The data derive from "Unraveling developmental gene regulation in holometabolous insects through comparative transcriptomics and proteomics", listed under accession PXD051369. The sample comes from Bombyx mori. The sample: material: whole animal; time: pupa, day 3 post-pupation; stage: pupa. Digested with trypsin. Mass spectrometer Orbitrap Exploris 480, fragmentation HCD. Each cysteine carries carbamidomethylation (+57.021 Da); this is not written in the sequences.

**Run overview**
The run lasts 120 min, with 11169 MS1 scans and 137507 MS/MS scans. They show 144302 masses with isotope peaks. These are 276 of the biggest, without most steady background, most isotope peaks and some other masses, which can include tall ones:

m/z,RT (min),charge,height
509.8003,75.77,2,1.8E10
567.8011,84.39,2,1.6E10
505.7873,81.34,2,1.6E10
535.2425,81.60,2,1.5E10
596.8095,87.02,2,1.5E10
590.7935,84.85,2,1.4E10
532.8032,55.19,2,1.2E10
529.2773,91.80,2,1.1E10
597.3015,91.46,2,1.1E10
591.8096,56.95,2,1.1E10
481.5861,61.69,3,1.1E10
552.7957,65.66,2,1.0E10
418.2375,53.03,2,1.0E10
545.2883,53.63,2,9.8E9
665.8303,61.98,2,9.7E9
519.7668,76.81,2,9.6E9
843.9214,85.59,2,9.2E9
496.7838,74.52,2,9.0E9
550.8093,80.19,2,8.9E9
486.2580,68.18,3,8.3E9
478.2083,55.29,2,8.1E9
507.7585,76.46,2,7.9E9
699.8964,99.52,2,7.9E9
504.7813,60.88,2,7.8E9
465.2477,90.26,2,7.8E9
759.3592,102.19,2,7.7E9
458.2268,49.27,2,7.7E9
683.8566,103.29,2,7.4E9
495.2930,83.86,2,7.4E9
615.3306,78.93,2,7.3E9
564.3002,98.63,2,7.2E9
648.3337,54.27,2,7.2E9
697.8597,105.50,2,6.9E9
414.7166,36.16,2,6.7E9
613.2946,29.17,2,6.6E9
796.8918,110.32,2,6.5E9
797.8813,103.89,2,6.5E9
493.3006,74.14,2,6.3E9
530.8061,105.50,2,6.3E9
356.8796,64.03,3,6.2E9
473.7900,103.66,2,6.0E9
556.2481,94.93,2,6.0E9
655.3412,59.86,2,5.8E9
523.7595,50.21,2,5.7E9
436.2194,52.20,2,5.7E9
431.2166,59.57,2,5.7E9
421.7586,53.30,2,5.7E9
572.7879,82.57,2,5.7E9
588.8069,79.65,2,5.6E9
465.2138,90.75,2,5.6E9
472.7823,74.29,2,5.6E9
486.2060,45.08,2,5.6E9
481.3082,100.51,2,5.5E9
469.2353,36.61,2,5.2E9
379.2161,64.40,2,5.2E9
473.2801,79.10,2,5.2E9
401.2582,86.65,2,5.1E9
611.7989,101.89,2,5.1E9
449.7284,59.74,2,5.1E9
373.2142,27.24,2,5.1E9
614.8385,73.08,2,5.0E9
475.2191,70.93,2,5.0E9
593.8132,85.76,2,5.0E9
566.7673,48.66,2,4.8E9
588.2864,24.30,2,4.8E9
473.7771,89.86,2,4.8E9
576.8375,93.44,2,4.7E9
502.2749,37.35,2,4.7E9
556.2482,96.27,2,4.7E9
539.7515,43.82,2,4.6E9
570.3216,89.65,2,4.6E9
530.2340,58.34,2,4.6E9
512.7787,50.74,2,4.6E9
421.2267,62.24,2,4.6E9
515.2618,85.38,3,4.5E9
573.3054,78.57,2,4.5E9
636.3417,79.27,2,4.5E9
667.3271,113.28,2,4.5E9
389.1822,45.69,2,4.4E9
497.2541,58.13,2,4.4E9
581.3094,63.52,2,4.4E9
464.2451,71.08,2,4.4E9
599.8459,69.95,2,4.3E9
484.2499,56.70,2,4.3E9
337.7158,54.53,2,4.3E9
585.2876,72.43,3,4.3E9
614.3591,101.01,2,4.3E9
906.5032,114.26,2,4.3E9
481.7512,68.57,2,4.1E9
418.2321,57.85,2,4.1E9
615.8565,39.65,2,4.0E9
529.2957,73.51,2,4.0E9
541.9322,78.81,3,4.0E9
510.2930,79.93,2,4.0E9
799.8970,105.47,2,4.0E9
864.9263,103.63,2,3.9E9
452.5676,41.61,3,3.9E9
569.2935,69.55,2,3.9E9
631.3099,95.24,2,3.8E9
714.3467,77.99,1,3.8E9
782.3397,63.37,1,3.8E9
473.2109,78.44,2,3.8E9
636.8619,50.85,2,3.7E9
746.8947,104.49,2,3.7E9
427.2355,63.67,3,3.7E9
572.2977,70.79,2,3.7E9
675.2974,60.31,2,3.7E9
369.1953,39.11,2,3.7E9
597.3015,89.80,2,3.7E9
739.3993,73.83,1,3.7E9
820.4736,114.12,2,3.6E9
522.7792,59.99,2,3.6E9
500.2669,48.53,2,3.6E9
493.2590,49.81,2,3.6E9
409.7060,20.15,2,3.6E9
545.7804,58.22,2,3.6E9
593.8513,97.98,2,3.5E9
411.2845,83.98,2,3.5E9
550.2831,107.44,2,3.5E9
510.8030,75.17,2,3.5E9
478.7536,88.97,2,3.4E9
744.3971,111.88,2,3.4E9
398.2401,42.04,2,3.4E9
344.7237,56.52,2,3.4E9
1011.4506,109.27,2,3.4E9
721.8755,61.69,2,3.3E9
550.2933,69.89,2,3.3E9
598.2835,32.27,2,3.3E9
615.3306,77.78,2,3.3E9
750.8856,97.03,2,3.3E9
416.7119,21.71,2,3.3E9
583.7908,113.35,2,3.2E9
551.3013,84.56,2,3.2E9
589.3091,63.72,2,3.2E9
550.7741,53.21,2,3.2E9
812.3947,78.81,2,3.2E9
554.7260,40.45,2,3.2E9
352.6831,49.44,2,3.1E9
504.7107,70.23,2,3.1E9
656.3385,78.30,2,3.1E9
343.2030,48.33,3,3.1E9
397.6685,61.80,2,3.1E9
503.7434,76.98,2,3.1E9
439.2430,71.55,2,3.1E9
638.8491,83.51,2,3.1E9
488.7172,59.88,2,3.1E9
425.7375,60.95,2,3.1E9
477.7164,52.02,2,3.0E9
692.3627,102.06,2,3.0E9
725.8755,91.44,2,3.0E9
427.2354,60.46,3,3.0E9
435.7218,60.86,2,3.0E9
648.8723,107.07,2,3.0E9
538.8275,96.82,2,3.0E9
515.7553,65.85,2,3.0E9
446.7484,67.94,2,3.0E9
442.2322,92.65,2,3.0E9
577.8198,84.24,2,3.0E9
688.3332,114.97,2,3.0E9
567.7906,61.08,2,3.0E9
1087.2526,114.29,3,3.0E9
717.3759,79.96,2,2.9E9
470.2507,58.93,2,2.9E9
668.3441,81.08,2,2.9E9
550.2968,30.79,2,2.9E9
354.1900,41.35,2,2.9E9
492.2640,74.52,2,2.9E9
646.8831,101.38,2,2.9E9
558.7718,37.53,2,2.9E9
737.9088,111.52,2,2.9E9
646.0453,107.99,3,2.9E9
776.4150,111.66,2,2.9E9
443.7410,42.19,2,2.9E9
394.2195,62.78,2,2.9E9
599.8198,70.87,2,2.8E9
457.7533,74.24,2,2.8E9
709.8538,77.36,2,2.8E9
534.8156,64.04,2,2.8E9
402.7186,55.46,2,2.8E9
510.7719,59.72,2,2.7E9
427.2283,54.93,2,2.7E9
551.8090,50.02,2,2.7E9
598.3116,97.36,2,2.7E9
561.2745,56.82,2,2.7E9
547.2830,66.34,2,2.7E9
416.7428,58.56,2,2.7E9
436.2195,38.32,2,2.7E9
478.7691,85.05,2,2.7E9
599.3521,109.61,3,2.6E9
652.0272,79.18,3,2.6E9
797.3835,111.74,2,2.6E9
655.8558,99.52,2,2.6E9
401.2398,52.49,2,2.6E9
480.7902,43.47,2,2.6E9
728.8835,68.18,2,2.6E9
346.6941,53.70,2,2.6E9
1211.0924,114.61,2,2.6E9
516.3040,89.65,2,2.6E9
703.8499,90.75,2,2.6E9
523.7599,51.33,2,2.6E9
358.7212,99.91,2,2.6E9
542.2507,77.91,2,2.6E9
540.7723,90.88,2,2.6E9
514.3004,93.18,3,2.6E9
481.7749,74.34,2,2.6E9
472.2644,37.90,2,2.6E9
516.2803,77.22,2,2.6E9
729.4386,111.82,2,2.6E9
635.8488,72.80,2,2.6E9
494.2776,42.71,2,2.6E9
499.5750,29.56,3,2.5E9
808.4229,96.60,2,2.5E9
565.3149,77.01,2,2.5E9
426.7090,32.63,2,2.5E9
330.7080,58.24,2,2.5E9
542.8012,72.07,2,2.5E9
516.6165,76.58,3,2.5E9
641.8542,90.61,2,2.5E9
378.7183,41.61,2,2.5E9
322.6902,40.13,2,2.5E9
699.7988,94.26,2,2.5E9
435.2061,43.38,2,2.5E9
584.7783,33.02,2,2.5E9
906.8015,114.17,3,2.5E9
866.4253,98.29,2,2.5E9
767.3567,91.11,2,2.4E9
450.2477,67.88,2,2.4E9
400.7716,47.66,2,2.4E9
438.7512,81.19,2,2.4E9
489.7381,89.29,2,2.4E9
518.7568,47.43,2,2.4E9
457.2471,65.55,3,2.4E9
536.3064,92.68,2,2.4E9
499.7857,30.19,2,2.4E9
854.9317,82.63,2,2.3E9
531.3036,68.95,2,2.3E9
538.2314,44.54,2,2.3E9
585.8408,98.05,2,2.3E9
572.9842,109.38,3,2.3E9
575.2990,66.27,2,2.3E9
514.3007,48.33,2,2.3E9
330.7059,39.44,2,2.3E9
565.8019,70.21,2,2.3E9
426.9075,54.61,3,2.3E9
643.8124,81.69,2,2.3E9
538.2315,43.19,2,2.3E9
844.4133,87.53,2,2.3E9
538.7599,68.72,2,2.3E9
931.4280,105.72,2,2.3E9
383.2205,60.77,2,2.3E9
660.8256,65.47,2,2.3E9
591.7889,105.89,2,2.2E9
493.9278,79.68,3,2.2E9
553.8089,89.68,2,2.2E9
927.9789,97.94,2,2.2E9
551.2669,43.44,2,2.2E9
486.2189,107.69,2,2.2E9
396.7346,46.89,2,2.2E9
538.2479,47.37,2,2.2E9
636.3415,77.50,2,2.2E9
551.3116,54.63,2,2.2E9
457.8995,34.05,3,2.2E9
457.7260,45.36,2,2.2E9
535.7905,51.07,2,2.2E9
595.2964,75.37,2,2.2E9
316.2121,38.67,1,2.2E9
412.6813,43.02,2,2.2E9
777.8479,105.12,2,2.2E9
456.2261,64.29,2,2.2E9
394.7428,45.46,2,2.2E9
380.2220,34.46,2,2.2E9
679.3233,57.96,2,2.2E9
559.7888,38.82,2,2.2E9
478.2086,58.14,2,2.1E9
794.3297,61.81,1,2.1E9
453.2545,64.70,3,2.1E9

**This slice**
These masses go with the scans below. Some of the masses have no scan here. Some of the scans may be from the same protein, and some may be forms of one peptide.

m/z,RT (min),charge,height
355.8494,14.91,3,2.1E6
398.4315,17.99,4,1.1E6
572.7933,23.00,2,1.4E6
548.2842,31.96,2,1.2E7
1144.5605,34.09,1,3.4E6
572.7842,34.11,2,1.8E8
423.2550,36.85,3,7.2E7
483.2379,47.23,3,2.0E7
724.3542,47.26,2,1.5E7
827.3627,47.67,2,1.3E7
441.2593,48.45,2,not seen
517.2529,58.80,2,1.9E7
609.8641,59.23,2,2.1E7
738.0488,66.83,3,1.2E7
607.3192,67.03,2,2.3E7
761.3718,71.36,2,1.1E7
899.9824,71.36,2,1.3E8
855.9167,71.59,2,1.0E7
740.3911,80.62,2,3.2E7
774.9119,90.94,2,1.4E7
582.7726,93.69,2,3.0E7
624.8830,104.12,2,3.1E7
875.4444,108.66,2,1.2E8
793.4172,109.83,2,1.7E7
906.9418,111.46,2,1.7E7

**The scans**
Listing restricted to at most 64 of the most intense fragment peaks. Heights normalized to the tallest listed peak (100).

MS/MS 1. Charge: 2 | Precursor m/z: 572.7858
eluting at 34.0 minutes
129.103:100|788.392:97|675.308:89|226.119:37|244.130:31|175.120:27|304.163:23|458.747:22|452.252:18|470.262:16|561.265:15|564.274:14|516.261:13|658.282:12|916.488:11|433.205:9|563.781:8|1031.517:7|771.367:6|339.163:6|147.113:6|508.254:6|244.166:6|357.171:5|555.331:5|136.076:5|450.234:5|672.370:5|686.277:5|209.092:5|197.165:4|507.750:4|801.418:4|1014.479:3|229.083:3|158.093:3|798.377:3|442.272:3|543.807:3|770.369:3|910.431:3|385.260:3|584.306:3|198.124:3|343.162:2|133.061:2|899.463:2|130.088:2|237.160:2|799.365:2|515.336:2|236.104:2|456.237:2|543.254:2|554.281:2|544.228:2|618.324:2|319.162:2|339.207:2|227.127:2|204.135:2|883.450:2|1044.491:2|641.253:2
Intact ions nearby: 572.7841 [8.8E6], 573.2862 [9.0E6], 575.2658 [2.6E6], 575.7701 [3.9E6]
Proposed peptide: EQVVQQQ(deam)ER
How sure: 98%
Close rivals: n/a
Protein: KETTIN (Bmkettin, Q8T103)
Fragment ions: 788.392 (y6) | 175.120 (y1) | 304.163 (y2) | 561.265 (y4) | 564.274 (prec-NH3(2+)) | 433.205 (y3) | 563.781 (prec-H2O(2+)) | 771.367 (y6-NH3) | 158.093 (y1-NH3) | 584.306 (b5) | 543.254 (y4-H2O)

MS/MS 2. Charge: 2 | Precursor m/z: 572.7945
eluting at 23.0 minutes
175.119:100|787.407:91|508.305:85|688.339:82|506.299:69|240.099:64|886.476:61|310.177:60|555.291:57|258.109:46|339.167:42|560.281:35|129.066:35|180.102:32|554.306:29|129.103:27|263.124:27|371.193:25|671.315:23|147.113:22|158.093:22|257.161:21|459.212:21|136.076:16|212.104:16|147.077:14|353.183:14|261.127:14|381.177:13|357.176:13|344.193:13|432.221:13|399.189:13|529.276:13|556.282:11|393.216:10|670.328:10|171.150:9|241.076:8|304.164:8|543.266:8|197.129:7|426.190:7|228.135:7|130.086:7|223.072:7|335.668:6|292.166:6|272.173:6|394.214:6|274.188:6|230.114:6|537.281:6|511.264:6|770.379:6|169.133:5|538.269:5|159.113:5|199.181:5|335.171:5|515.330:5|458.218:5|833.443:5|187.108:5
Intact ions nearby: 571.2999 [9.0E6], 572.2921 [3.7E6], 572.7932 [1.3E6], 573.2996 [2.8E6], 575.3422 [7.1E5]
Proposed peptide: EQVVQQQER at M+1
How sure: 99%
Close rivals: n/a
Protein: KETTIN (Bmkettin, Q8T103)
Fragment ions: 175.119 (y1) | 787.407 (y6) | 688.339 (y5) | 240.099 (b2-H2O) | 886.476 (y7) | 258.109 (b2) | 339.167 (b3-H2O) | 560.281 (y4) | 671.315 (y5-NH3) | 158.093 (y1-NH3) | 357.176 (b3) | 432.221 (y3) | 670.328 (y5-H2O) | 304.164 (y2) | 228.135 (internal-QV) | 335.668 (y5-H2O(2+)) | 230.114 (a2) | 770.379 (y6-NH3)

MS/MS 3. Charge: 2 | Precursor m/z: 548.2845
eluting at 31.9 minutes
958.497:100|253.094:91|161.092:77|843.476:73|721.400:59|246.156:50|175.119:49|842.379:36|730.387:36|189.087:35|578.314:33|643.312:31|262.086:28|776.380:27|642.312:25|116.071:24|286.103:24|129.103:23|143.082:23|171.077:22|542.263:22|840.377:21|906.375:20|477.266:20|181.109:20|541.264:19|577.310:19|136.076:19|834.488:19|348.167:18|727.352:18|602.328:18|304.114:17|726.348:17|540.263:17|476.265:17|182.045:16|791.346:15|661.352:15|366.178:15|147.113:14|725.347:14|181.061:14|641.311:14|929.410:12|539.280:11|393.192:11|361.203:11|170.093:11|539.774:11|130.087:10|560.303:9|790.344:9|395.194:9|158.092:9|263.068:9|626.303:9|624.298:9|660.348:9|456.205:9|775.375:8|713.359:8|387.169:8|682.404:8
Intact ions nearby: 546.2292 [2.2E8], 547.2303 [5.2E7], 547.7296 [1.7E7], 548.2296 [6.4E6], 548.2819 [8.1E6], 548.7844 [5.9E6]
Proposed peptide: HDIQNIEAR
How sure: 90%
Close rivals: n/a
Protein: Uncharacterized protein (A0A8R2AQ27)
Fragment ions: 958.497 (y8) | 253.094 (b2) | 843.476 (y7) | 246.156 (y2) | 175.119 (y1) | 730.387 (y6) | 348.167 (b3-H2O) | 602.328 (y5) | 366.178 (b3) | 539.280 (prec-H2O(2+)) | 539.774 (prec-NH3(2+)) | 158.092 (y1-NH3) | 713.359 (y6-NH3)

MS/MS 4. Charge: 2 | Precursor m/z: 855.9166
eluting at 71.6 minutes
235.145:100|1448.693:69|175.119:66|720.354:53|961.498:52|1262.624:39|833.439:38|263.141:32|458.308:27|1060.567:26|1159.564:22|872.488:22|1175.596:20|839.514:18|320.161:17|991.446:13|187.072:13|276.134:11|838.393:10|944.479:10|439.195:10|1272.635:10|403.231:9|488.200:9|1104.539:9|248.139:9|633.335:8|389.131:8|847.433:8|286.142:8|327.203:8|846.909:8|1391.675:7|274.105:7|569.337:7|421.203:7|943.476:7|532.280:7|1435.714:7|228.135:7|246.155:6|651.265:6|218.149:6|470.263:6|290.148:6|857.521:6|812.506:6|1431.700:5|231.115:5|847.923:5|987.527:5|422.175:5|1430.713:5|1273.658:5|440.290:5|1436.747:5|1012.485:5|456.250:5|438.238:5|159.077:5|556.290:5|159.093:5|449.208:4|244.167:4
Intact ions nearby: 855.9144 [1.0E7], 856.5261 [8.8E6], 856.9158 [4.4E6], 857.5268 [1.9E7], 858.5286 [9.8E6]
Proposed peptide: YVGESDVQISTEIDR
How sure: 99%
Close rivals: n/a
Protein: KETTIN (Bmkettin, Q8T103)
Fragment ions: 235.145 (a2) | 1448.693 (y13) | 175.119 (y1) | 720.354 (y6) | 961.498 (y8) | 1262.624 (y11) | 833.439 (y7) | 263.141 (b2) | 1060.567 (y9) | 1175.596 (y10) | 320.161 (b3) | 187.072 (internal-GE) | 944.479 (y8-NH3) | 403.231 (y3) | 389.131 (internal-GESD) | 286.142 (internal-VGE) | 846.909 (prec-H2O(2+)) | 1391.675 (y12) | 274.105 (internal-GES) | 532.280 (y4) | 228.135 (internal-VQ) | 651.265 (b6) | 290.148 (y2) | 456.250 (internal-DVQI) | 159.077 (internal-GE-CO) | 449.208 (b4)

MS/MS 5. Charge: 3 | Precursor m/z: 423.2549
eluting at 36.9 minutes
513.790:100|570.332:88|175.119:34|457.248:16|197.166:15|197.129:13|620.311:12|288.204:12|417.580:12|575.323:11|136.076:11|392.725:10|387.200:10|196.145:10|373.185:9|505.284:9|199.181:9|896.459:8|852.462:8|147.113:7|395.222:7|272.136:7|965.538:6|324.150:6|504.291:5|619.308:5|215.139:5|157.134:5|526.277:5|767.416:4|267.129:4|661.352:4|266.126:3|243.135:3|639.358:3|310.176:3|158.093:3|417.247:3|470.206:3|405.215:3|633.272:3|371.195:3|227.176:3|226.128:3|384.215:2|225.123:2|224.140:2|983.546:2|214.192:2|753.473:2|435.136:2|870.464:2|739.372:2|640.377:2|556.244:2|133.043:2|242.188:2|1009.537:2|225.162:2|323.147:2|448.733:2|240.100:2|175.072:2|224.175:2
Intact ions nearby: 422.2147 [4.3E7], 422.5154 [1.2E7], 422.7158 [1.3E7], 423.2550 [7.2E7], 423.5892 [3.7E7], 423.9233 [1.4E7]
Proposed peptide: unknown

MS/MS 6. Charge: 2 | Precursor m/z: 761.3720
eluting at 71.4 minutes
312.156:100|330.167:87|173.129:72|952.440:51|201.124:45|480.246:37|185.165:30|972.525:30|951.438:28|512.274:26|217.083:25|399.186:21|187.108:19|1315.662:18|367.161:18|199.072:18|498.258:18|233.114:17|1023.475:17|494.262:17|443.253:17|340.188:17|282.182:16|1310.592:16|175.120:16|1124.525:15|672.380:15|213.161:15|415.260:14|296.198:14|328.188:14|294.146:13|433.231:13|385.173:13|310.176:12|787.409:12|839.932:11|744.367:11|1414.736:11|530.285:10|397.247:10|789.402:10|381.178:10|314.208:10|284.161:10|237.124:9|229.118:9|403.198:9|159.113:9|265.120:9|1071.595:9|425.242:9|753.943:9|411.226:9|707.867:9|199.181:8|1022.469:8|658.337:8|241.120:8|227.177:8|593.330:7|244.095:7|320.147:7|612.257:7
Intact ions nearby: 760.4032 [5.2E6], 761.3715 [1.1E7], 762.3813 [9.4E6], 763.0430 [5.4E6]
Proposed peptide: VLDATAPLEGGYCR
How sure: 90%
Close rivals: n/a
Protein: Uncharacterized protein (A0A8R2AQ27)
Fragment ions: 185.165 (a2) | 951.438 (y8) | 175.120 (y1) | 213.161 (b2) | 328.188 (b3) | 310.176 (b3-H2O) | 1022.469 (y9) | 612.257 (y5)

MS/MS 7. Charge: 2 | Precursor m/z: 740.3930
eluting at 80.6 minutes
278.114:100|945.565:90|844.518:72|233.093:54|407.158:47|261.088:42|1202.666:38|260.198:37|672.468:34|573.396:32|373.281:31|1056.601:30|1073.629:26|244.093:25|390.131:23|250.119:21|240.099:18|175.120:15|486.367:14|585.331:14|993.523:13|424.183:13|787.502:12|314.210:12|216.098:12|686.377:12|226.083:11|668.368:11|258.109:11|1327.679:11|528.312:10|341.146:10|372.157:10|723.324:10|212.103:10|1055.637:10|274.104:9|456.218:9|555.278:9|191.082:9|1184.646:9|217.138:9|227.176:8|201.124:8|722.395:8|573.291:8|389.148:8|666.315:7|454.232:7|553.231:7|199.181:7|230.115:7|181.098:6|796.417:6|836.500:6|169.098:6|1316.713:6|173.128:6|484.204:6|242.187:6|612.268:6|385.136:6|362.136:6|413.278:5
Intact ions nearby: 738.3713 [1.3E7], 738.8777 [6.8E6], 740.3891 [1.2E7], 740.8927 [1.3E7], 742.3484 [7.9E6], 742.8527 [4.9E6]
Proposed peptide: YNEQTGDVSLLIK
How sure: 99%
Close rivals: n/a
Protein: KETTIN (Bmkettin, Q8T103)
Fragment ions: 278.114 (b2) | 945.565 (y9) | 844.518 (y8) | 407.158 (b3) | 261.088 (b2-NH3) | 1202.666 (y11) | 260.198 (y2) | 672.468 (y6) | 573.396 (y5) | 373.281 (y3) | 1056.601 (y10-NH3) | 1073.629 (y10) | 244.093 (internal-NE) | 390.131 (b3-NH3) | 250.119 (a2) | 240.099 (internal-EQ-H2O) | 486.367 (y4) | 787.502 (y7) | 314.210 (internal-SLL) | 216.098 (internal-NE-CO) | 226.083 (internal-NE-H2O) | 258.109 (internal-EQ) | 528.312 (y10-H2O(2+)) | 212.103 (internal-QT-H2O) | 274.104 (internal-TGD) | 1184.646 (y11-H2O) | 227.176 (internal-LL) | 201.124 (internal-SL) | 389.148 (b3-H2O) | 199.181 (internal-LL-CO) | 230.115 (internal-QT) | 1316.713 (y12) | 173.128 (internal-SL-CO) | 242.187 (y2-H2O) | 413.278 (internal-VSLL)

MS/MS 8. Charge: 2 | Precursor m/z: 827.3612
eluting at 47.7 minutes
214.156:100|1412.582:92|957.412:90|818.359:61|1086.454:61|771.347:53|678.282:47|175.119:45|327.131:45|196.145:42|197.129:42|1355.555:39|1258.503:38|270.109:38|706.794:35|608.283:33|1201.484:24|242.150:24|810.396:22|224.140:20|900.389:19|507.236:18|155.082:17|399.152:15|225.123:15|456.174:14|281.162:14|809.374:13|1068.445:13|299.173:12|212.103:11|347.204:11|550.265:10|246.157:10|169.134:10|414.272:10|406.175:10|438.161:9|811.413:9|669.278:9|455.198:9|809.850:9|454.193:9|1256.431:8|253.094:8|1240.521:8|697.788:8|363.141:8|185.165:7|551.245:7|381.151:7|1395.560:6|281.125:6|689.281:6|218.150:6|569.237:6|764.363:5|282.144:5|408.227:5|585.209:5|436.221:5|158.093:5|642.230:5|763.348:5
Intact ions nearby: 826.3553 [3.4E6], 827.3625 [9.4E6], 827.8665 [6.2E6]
Proposed peptide: QIGPGDEGEYTCTAR
How sure: 99%
Close rivals: n/a
Protein: KETTIN (Bmkettin, Q8T103)
Fragment ions: 214.156 (a2) | 1412.582 (y13) | 957.412 (y8) | 818.359 (prec-H2O(2+)) | 1086.454 (y9) | 771.347 (y6) | 678.282 (y12(2+)) | 175.119 (y1) | 327.131 (internal-GPGD) | 1355.555 (y12) | 1258.503 (y11) | 270.109 (internal-PGD) | 706.794 (y13(2+)) | 608.283 (y5) | 1201.484 (y10) | 242.150 (b2) | 224.140 (b2-H2O) | 900.389 (y7) | 507.236 (y4) | 155.082 (internal-GP) | 399.152 (internal-PGDE) | 225.123 (b2-NH3) | 456.174 (internal-PGDEG) | 281.162 (b3-H2O) | 1068.445 (y9-H2O) | 299.173 (b3) | 212.103 (internal-GPG) | 347.204 (y3) | 550.265 (b6-H2O) | 246.157 (y2) | 669.278 (y12-H2O(2+)) | 697.788 (y13-H2O(2+)) | 551.245 (b6-NH3) | 1395.560 (y13-NH3) | 282.144 (b3-NH3) | 436.221 (b5-NH3) | 158.093 (y1-NH3)

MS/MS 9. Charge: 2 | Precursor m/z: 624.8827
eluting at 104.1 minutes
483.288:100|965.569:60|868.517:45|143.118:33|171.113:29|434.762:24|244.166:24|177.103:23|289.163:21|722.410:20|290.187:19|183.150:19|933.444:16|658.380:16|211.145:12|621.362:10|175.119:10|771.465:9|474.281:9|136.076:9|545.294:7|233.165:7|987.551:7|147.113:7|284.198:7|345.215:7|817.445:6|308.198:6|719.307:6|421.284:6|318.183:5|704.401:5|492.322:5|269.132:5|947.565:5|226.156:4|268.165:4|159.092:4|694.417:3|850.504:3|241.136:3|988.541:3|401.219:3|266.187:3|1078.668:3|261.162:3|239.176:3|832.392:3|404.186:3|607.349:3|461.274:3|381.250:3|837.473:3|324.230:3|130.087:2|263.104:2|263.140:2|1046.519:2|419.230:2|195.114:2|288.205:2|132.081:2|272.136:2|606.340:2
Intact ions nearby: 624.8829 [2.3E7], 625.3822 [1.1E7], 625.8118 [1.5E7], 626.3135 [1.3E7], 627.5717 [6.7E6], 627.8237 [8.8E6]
Proposed peptide: GILPPILAETPK
How sure: 99%
Close rivals: n/a
Protein: Mitochondrial 2-oxodicarboxylate carrier (A0A8R2AP24)
Fragment ions: 483.288 (y9(2+)) | 965.569 (y9) | 868.517 (y8) | 143.118 (a2) | 171.113 (b2) | 434.762 (y8(2+)) | 244.166 (y2) | 183.150 (internal-LP-CO) | 658.380 (y6) | 211.145 (internal-LP) | 621.362 (internal-PPILAE) | 771.465 (y7) | 474.281 (y9-H2O(2+)) | 545.294 (y5) | 147.113 (y1) | 284.198 (b3) | 345.215 (y3) | 308.198 (internal-LPP) | 421.284 (internal-ILPP) | 492.322 (internal-PPILA) | 947.565 (y9-H2O) | 226.156 (y2-H2O) | 850.504 (y8-H2O) | 266.187 (b3-H2O) | 381.250 (b4) | 324.230 (internal-ILP) | 130.087 (y1-NH3) | 195.114 (internal-PP)

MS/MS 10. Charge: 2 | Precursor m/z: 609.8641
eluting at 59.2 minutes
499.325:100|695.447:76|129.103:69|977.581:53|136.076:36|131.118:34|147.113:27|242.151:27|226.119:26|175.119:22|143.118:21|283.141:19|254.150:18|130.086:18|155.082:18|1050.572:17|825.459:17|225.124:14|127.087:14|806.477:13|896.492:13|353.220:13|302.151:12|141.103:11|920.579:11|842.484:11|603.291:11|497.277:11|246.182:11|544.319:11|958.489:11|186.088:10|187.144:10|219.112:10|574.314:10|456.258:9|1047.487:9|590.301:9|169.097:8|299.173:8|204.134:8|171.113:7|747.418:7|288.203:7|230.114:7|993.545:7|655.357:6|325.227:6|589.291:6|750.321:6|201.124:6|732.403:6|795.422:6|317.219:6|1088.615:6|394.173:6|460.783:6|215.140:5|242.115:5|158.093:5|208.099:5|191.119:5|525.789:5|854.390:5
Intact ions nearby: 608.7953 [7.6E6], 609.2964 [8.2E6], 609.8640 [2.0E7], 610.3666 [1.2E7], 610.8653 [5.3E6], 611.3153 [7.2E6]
Proposed peptide: IQGPQPVPGVVK
How sure: 99%
Close rivals: n/a
Protein: Mitochondrial 2-oxodicarboxylate carrier (A0A8R2AP24)
Fragment ions: 499.325 (y5) | 695.447 (y7) | 129.103 (y1-H2O) | 977.581 (y10) | 147.113 (y1) | 242.151 (b2) | 283.141 (internal-QGP) | 254.150 (internal-VPG) | 130.086 (y1-NH3) | 225.124 (b2-NH3) | 806.477 (y8-NH3) | 353.220 (internal-VPGV) | 246.182 (y2) | 299.173 (b3) | 1088.615 (y11-NH3) | 460.783 (y9(2+))

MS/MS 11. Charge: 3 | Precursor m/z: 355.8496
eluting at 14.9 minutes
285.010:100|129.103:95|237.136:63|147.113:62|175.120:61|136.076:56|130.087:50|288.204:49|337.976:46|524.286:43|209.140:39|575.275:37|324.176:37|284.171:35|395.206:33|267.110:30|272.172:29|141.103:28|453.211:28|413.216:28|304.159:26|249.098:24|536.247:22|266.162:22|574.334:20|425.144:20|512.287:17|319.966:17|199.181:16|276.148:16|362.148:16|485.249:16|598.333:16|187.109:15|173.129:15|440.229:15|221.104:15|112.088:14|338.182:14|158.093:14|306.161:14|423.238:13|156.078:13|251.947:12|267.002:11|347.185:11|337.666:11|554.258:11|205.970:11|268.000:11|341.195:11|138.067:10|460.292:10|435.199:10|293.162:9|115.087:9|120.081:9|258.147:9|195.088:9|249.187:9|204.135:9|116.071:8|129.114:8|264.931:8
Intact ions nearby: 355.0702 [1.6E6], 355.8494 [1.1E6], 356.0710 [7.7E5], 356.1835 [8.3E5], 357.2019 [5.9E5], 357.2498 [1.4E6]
Proposed peptide: HVSETVEHK
How sure: 99%
Close rivals: n/a
Protein: KETTIN (Bmkettin, Q8T103)
Fragment ions: 129.103 (y1-H2O) | 237.136 (b2) | 147.113 (y1) | 130.087 (y1-NH3) | 209.140 (a2) | 284.171 (y2) | 395.206 (y3-H2O) | 453.211 (b4) | 413.216 (y3) | 536.247 (b5-H2O) | 266.162 (y2-H2O) | 512.287 (y4) | 306.161 (b3-H2O) | 554.258 (b5) | 435.199 (b4-H2O)

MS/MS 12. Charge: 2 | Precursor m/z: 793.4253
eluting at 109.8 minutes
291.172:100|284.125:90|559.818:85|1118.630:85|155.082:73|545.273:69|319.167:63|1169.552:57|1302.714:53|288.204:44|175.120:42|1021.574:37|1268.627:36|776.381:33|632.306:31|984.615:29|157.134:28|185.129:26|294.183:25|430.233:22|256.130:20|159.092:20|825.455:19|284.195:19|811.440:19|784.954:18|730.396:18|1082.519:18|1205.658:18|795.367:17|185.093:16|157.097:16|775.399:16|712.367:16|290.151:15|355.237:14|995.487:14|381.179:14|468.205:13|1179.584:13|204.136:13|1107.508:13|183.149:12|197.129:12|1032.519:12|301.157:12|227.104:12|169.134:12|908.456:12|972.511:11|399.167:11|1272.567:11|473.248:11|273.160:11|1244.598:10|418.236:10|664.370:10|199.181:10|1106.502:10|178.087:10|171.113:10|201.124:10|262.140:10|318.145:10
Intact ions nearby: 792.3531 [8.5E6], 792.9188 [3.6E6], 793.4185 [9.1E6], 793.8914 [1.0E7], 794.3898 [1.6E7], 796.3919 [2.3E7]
Proposed peptide: PGEPSPPIFEQIFK
How sure: 90%
Close rivals: n/a
Protein: KETTIN (Bmkettin, Q8T103)
Fragment ions: 284.125 (b3) | 559.818 (y9(2+)) | 1118.630 (y9) | 155.082 (b2) | 1302.714 (y11) | 1021.574 (y8) | 294.183 (y2) | 256.130 (a3) | 811.440 (y6) | 1205.658 (y10) | 775.399 (b8) | 712.367 (internal-PPIFEQ) | 381.179 (b4) | 664.370 (y5)

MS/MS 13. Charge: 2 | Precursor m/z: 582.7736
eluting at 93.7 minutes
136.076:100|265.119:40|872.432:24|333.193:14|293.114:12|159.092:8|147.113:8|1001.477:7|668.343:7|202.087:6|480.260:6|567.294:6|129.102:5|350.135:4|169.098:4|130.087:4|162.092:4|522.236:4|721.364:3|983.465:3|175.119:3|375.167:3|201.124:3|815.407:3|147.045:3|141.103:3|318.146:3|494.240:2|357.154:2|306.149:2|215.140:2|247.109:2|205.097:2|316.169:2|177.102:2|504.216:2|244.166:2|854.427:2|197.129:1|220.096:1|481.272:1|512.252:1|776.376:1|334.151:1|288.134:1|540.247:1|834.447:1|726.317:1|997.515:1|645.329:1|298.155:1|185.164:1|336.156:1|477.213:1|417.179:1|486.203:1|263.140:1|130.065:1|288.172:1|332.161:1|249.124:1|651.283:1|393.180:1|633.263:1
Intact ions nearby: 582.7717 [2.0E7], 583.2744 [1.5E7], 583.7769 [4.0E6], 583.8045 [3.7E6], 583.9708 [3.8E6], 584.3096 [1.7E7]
Proposed peptide: YEGFTSFWK
How sure: 99%
Close rivals: n/a
Protein: Mitochondrial 2-oxodicarboxylate carrier (A0A8R2AP24)
Fragment ions: 136.076 (imm(Y)) | 265.119 (a2) | 872.432 (y7) | 333.193 (y2) | 293.114 (b2) | 159.092 (imm(W)) | 147.113 (y1) | 1001.477 (y8) | 668.343 (y5) | 480.260 (y3) | 567.294 (y4) | 129.102 (y1-H2O) | 350.135 (b3) | 130.087 (y1-NH3) | 522.236 (internal-TSFW) | 983.465 (y8-H2O) | 815.407 (y6) | 318.146 (internal-FTS-H2O) | 205.097 (internal-GF) | 316.169 (y2-NH3) | 177.102 (internal-GF-CO) | 854.427 (y7-H2O) | 336.156 (internal-FTS) | 249.124 (internal-FT) | 393.180 (internal-GFTS)

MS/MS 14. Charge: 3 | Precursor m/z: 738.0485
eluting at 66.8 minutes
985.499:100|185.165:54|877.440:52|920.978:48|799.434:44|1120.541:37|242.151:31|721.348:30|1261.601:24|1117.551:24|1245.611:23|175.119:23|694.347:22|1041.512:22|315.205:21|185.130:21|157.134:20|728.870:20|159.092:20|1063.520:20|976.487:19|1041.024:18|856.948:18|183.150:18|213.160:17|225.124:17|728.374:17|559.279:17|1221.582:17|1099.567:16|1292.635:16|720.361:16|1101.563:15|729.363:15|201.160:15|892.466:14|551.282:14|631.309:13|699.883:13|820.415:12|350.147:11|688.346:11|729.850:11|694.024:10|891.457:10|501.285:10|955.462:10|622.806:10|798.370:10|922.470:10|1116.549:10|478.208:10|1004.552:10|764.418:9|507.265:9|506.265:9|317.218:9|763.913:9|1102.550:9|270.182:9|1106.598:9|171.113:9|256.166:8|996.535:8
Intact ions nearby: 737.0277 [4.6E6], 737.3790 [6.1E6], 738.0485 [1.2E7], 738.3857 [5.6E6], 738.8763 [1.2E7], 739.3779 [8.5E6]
Proposed peptide: LQEGADAQFQVQLSGNPRPR at M+1
How sure: 90%
Close rivals: n/a
Protein: KETTIN (Bmkettin, Q8T103)
Fragment ions: 985.499 (y18(2+)) | 920.978 (y17(2+)) | 799.434 (y14(2+)) | 242.151 (b2) | 175.119 (y1) | 976.487 (y18-H2O(2+)) | 1041.024 (y19-NH3(2+)) | 856.948 (y15(2+)) | 225.124 (b2-NH3) | 892.466 (y16(2+)) | 699.883 (y12(2+)) | 764.418 (y13(2+) isotope) | 763.913 (y13(2+))

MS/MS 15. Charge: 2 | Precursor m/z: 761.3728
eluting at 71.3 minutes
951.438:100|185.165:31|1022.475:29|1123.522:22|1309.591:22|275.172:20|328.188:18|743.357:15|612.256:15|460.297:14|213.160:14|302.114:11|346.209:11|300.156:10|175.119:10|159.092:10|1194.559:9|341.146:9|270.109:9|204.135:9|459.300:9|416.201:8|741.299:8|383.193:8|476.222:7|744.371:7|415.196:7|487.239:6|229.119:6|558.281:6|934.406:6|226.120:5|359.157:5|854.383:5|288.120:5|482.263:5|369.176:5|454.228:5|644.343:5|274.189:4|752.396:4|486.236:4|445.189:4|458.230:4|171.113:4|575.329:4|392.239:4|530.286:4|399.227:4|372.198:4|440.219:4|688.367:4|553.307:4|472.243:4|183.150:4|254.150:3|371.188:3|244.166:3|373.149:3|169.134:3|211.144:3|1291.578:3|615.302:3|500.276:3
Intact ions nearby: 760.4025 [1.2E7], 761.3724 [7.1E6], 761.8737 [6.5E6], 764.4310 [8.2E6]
Same precursor as scan 6 and at about the same time. Shared peaks include scan 6's b2, b3, y1, y5, y8 and y9.
Proposed peptide: VLDATAPLEGGYCR
How sure: 99%
Close rivals: n/a
Protein: Uncharacterized protein (A0A8R2AQ27)
Fragment ions: 951.438 (y8) | 185.165 (a2) | 1022.475 (y9) | 1123.522 (y10) | 1309.591 (y12) | 328.188 (b3) | 612.256 (y5) | 213.160 (b2) | 300.156 (internal-LDA) | 175.119 (y1) | 1194.559 (y11) | 270.109 (internal-DAT-H2O) | 741.299 (y6) | 476.222 (y8(2+)) | 229.119 (internal-LD) | 934.406 (y8-NH3) | 359.157 (internal-DATA) | 854.383 (y7) | 288.120 (internal-DAT) | 482.263 (b5-H2O) | 454.228 (internal-PLEGG) | 399.227 (b4) | 183.150 (internal-PL-CO) | 211.144 (internal-PL) | 1291.578 (y12-H2O) | 500.276 (b5)

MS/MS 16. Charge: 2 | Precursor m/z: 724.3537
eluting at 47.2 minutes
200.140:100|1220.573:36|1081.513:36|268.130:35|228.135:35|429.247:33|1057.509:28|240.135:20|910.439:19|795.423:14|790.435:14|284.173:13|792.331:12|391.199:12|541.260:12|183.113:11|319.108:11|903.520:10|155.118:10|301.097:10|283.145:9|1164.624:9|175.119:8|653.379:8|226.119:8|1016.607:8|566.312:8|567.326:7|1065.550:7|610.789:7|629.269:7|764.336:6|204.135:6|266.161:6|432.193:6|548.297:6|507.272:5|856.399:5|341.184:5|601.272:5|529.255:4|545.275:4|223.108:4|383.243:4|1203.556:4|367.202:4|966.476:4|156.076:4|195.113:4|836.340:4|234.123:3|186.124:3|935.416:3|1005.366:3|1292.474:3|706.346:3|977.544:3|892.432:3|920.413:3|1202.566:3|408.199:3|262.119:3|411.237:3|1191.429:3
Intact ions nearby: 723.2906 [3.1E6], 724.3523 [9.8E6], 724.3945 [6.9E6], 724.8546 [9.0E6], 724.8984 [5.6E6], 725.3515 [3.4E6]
Proposed peptide: NIYFDTQHPQGK
How sure: 99%
Close rivals: n/a
Protein: a variant or close relative of KETTIN (Bmkettin, Q8T103)
Fragment ions: 200.140 (a2) | 1220.573 (y10) | 228.135 (b2) | 429.247 (y4) | 1057.509 (y9) | 910.439 (y8) | 391.199 (b3) | 226.119 (internal-PQ) | 610.789 (y10(2+)) | 204.135 (y2) | 529.255 (y9(2+)) | 1203.556 (y10-NH3) | 186.124 (y2-H2O) | 892.432 (y8-H2O) | 1202.566 (y10-H2O) | 411.237 (y4-H2O)

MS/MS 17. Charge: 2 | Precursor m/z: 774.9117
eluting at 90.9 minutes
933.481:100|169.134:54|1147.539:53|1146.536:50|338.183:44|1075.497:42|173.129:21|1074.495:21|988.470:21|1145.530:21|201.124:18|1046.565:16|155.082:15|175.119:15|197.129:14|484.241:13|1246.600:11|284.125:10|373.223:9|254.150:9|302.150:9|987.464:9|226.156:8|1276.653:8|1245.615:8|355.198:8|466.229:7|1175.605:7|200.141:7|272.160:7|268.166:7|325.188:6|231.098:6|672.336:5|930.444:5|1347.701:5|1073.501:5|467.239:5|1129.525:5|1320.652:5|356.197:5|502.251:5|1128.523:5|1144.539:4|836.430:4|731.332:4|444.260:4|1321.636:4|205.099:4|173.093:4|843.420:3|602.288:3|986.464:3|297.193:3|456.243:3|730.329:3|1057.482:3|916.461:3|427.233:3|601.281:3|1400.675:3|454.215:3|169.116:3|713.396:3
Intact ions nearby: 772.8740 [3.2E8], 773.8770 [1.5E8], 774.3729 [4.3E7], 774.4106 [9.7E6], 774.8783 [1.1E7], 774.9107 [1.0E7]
Proposed peptide: SLATEIPSTWSVTR at M+1
How sure: 99%
Close rivals: n/a
Protein: Mitochondrial 2-oxodicarboxylate carrier (A0A8R2AP24)
Fragment ions: 933.481 (y8) | 173.129 (a2) | 201.124 (b2) | 1046.565 (y9) | 175.119 (y1) | 484.241 (b5-H2O) | 254.150 (b3-H2O) | 1276.653 (y11) | 355.198 (b4-H2O) | 1175.605 (y10) | 272.160 (b3) | 1347.701 (y12) | 467.239 (y8(2+)) | 502.251 (b5) | 836.430 (y7) | 444.260 (y4-H2O) | 916.461 (y8-NH3)

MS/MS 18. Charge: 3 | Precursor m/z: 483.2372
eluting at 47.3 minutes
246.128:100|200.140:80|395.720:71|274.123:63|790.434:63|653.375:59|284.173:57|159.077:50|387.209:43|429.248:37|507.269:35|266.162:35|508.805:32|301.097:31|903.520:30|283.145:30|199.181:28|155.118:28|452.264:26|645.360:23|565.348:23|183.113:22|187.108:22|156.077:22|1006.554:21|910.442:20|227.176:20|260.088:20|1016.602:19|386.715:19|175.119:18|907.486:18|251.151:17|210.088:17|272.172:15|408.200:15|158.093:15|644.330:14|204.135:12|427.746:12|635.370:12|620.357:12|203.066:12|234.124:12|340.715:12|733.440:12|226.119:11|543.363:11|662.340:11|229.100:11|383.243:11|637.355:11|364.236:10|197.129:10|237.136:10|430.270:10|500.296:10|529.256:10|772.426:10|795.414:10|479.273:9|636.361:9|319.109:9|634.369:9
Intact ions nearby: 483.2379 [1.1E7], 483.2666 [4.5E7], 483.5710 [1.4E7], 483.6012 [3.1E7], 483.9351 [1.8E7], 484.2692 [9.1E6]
Same neutral mass as scan 16, in a different charge state and at about the same time. Shared peaks include scan 16's y2, y4, y8 and y9(2+).
Proposed peptide: NIYFDTQHPQGK
How sure: 90%
Close rivals: n/a
Protein: a variant or close relative of KETTIN (Bmkettin, Q8T103)
Fragment ions: 200.140 (a2) | 429.248 (y4) | 187.108 (y2-NH3) | 910.442 (y8) | 204.135 (y2) | 529.256 (y9(2+)) | 795.414 (y7)
Probably co-isolated: GTCILLHGNVVHK [z=3] - 159.077 (b2) | 284.173 (y2) | 319.109 (b3) | 383.243 (y3) | 653.375 (y6) | 790.434 (y7) | 903.520 (y8) | 1016.602 (y9)

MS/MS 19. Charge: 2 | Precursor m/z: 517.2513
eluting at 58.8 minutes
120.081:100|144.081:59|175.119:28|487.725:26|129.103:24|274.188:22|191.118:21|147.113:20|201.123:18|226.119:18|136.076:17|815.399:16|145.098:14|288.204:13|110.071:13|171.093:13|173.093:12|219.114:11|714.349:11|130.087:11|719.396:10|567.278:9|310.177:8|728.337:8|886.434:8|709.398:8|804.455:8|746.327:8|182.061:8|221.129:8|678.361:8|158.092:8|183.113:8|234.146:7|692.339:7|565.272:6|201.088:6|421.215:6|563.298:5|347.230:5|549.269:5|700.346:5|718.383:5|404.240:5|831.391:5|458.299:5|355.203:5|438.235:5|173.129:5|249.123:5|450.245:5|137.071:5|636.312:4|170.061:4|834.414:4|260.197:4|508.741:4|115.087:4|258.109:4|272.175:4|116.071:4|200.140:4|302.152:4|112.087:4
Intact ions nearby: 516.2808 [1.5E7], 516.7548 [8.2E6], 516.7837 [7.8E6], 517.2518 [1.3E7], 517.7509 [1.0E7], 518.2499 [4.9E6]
Proposed peptide: FATFEQYK
How sure: 90%
Close rivals: n/a
Protein: Mitochondrial 2-oxodicarboxylate carrier (A0A8R2AP24)
Fragment ions: 120.081 (imm(F)) | 129.103 (y1-H2O) | 191.118 (a2) | 147.113 (y1) | 136.076 (imm(Y)) | 815.399 (y6) | 219.114 (b2) | 714.349 (y5) | 130.087 (y1-NH3) | 567.278 (y4) | 310.177 (y2) | 886.434 (y7) | 549.269 (y4-H2O) | 438.235 (y3) | 508.741 (prec-NH3(2+)) | 302.152 (b3-H2O)

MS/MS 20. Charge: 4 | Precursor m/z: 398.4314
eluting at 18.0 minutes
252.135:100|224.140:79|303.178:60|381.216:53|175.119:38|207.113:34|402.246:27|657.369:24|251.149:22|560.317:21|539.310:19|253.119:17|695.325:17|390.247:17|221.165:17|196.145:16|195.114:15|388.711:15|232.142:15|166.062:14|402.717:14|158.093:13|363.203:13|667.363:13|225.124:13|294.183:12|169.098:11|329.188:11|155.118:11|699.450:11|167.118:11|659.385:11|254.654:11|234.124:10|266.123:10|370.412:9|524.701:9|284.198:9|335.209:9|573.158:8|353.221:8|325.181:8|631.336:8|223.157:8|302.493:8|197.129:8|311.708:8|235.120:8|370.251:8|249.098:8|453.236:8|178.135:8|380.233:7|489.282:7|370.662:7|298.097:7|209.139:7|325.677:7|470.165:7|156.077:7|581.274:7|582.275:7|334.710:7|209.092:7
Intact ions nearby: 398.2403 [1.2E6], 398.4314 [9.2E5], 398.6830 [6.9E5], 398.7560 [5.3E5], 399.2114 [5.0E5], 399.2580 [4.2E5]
Proposed peptide: LHCCDTHQHVAGR
How sure: 99%
Close rivals: n/a
Protein: Uncharacterized protein (A0A8R2AQ27)
Fragment ions: 303.178 (y3) | 175.119 (y1) | 402.246 (y4) | 251.149 (b2) | 539.310 (y5) | 232.142 (y2) | 402.717 (y7(2+)) | 158.093 (y1-NH3) | 667.363 (y6) | 573.158 (internal-HCCD) | 223.157 (a2) | 302.493 (y8(3+)) | 453.236 (y8(2+)) | 325.677 (y6-NH3(2+))

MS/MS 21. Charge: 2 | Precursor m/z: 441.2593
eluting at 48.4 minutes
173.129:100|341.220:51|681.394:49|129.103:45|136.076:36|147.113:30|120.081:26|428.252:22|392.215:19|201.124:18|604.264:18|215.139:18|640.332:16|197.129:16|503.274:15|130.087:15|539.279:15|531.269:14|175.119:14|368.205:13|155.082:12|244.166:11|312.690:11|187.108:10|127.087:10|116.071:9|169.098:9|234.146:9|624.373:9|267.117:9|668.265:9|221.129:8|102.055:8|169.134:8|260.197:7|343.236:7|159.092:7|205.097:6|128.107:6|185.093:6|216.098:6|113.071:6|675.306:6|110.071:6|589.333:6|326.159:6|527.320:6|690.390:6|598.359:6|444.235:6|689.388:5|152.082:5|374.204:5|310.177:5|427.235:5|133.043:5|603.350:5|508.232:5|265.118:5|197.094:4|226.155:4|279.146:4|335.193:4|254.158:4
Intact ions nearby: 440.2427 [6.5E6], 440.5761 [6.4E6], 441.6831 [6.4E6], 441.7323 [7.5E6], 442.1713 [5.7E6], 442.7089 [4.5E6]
Proposed peptide: SLGPVSPPK
How sure: 99%
Close rivals: n/a
Protein: KETTIN (Bmkettin, Q8T103)
Fragment ions: 173.129 (a2) | 341.220 (y3) | 681.394 (y7) | 129.103 (y1-H2O) | 147.113 (y1) | 428.252 (y4) | 201.124 (b2) | 130.087 (y1-NH3) | 244.166 (y2) | 312.690 (y6(2+)) | 624.373 (y6) | 527.320 (y5) | 226.155 (y2-H2O)

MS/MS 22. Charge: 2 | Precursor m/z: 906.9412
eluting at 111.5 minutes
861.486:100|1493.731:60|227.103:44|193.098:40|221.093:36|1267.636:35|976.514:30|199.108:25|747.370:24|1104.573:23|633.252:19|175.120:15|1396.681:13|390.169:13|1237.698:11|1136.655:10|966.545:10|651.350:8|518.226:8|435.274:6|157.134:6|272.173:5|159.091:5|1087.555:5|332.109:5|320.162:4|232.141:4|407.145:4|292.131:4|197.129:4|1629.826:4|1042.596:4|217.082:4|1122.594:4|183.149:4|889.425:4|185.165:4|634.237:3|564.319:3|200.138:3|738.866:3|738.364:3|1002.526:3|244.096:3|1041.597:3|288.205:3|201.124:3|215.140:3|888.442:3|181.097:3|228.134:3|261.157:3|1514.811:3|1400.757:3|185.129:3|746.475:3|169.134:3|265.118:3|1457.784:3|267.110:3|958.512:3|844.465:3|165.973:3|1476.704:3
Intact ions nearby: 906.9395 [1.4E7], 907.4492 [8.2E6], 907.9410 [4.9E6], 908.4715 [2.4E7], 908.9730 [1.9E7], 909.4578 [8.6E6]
Proposed peptide: GYVPEYQDPLSEFLR
How sure: 99%
Close rivals: n/a
Protein: Mitochondrial 2-oxodicarboxylate carrier (A0A8R2AP24)
Fragment ions: 861.486 (y7) | 1493.731 (y12) | 227.103 (internal-PE) | 193.098 (a2) | 221.093 (b2) | 1267.636 (y10) | 976.514 (y8) | 199.108 (internal-PE-CO) | 747.370 (y12(2+)) | 1104.573 (y9) | 633.252 (internal-PEYQD) | 175.120 (y1) | 1396.681 (y11) | 390.169 (internal-PEY) | 651.350 (y5) | 518.226 (internal-PEYQ) | 435.274 (y3) | 1087.555 (y9-NH3) | 320.162 (b3) | 292.131 (internal-YQ) | 197.129 (internal-VP) | 217.082 (internal-SE) | 564.319 (y4) | 738.866 (y12-H2O(2+) isotope) | 738.364 (y12-H2O(2+)) | 244.096 (internal-QD) | 288.205 (y2) | 201.124 (internal-LS) | 169.134 (internal-VP-CO) | 958.512 (y8-H2O) | 844.465 (y7-NH3) | 1476.704 (y12-NH3)

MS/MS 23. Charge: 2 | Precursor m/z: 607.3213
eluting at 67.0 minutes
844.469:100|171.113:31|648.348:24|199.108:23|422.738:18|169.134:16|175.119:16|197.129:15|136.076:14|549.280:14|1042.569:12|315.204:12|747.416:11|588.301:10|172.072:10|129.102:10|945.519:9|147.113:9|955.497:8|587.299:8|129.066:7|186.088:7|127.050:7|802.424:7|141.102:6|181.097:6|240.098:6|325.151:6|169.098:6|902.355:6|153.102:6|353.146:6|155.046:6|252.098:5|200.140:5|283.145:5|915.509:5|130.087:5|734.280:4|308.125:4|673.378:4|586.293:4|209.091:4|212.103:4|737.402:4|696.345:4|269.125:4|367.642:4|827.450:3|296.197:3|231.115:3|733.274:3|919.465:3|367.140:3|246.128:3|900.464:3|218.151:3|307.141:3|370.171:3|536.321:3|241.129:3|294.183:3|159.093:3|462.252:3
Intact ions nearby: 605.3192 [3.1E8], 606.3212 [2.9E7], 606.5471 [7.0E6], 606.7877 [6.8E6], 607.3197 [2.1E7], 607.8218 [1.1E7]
Proposed peptide: GNPTPVVSWTR
How sure: 99%
Close rivals: n/a
Protein: KETTIN (Bmkettin, Q8T103)
Fragment ions: 844.469 (y7) | 171.113 (internal-PT-CO) | 648.348 (y5) | 199.108 (internal-PT) | 422.738 (y7(2+)) | 169.134 (internal-PV-CO) | 175.119 (y1) | 197.129 (internal-PV) | 549.280 (y4) | 1042.569 (y9) | 747.416 (y6) | 172.072 (b2) | 945.519 (y8) | 181.097 (internal-PT-H2O) | 353.146 (b4-NH3) | 155.046 (b2-NH3) | 252.098 (b3-NH3) | 212.103 (internal-NP) | 269.125 (b3) | 827.450 (y7-NH3) | 296.197 (internal-PVV) | 370.171 (b4) | 241.129 (a3) | 159.093 (imm(W)) | 462.252 (y3)
Probably co-isolated: ANLLEHVVYR [z=2] - 186.088 (b2) | 536.321 (y4) | 673.378 (y5) | 802.424 (y6) | 915.509 (y7)

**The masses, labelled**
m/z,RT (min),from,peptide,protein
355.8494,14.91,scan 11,HVSETVEHK,Bmkettin
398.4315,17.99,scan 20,LHCCDTHQHVAGR,Uncharacterized protein (A0A8R2AQ27)
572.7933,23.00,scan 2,EQVVQQQER at M+1,Bmkettin
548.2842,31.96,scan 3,HDIQNIEAR,Uncharacterized protein (A0A8R2AQ27)
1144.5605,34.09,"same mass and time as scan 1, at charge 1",EQVVQQQ(deam)ER,Bmkettin
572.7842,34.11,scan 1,EQVVQQQ(deam)ER,Bmkettin
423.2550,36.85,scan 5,unassigned,-
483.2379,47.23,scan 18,NIYFDTQHPQGK,a variant or close relative of Bmkettin
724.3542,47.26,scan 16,NIYFDTQHPQGK,a variant or close relative of Bmkettin
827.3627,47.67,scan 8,QIGPGDEGEYTCTAR,Bmkettin
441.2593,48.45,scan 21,SLGPVSPPK,Bmkettin
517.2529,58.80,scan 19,FATFEQYK,Mitochondrial 2-oxodicarboxylate carrier (A0A8R2AP24)
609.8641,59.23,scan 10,IQGPQPVPGVVK,Mitochondrial 2-oxodicarboxylate carrier (A0A8R2AP24)
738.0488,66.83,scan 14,LQEGADAQFQVQLSGNPRPR at M+1,Bmkettin
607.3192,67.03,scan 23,GNPTPVVSWTR,Bmkettin
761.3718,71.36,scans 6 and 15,VLDATAPLEGGYCR,Uncharacterized protein (A0A8R2AQ27)
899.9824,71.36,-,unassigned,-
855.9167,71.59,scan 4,YVGESDVQISTEIDR,Bmkettin
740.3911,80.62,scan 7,YNEQTGDVSLLIK,Bmkettin
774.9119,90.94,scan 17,SLATEIPSTWSVTR at M+1,Mitochondrial 2-oxodicarboxylate carrier (A0A8R2AP24)
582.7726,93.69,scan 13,YEGFTSFWK,Mitochondrial 2-oxodicarboxylate carrier (A0A8R2AP24)
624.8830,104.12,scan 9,GILPPILAETPK,Mitochondrial 2-oxodicarboxylate carrier (A0A8R2AP24)
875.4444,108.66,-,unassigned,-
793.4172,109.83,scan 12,PGEPSPPIFEQIFK,Bmkettin
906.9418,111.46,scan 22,GYVPEYQDPLSEFLR,Mitochondrial 2-oxodicarboxylate carrier (A0A8R2AP24)

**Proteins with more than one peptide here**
- Scans 1, 2, 4, 7, 8, 11, 12, 14, 16, 18, 21 and 23: 10 peptides of KETTIN (Bmkettin, Q8T103) or of its close relatives.
- Scans 3, 6, 15 and 20: 3 peptides of Uncharacterized protein (A0A8R2AQ27). These scans cover residues 75-87, 247-260 and 308-316 of its 436 residues.
- Scans 9, 10, 13, 17, 19 and 22: 6 peptides of Mitochondrial 2-oxodicarboxylate carrier (A0A8R2AP24). These scans cover residues 69-89, 94-101, 146-159, 199-213 and 239-250 of its 308 residues.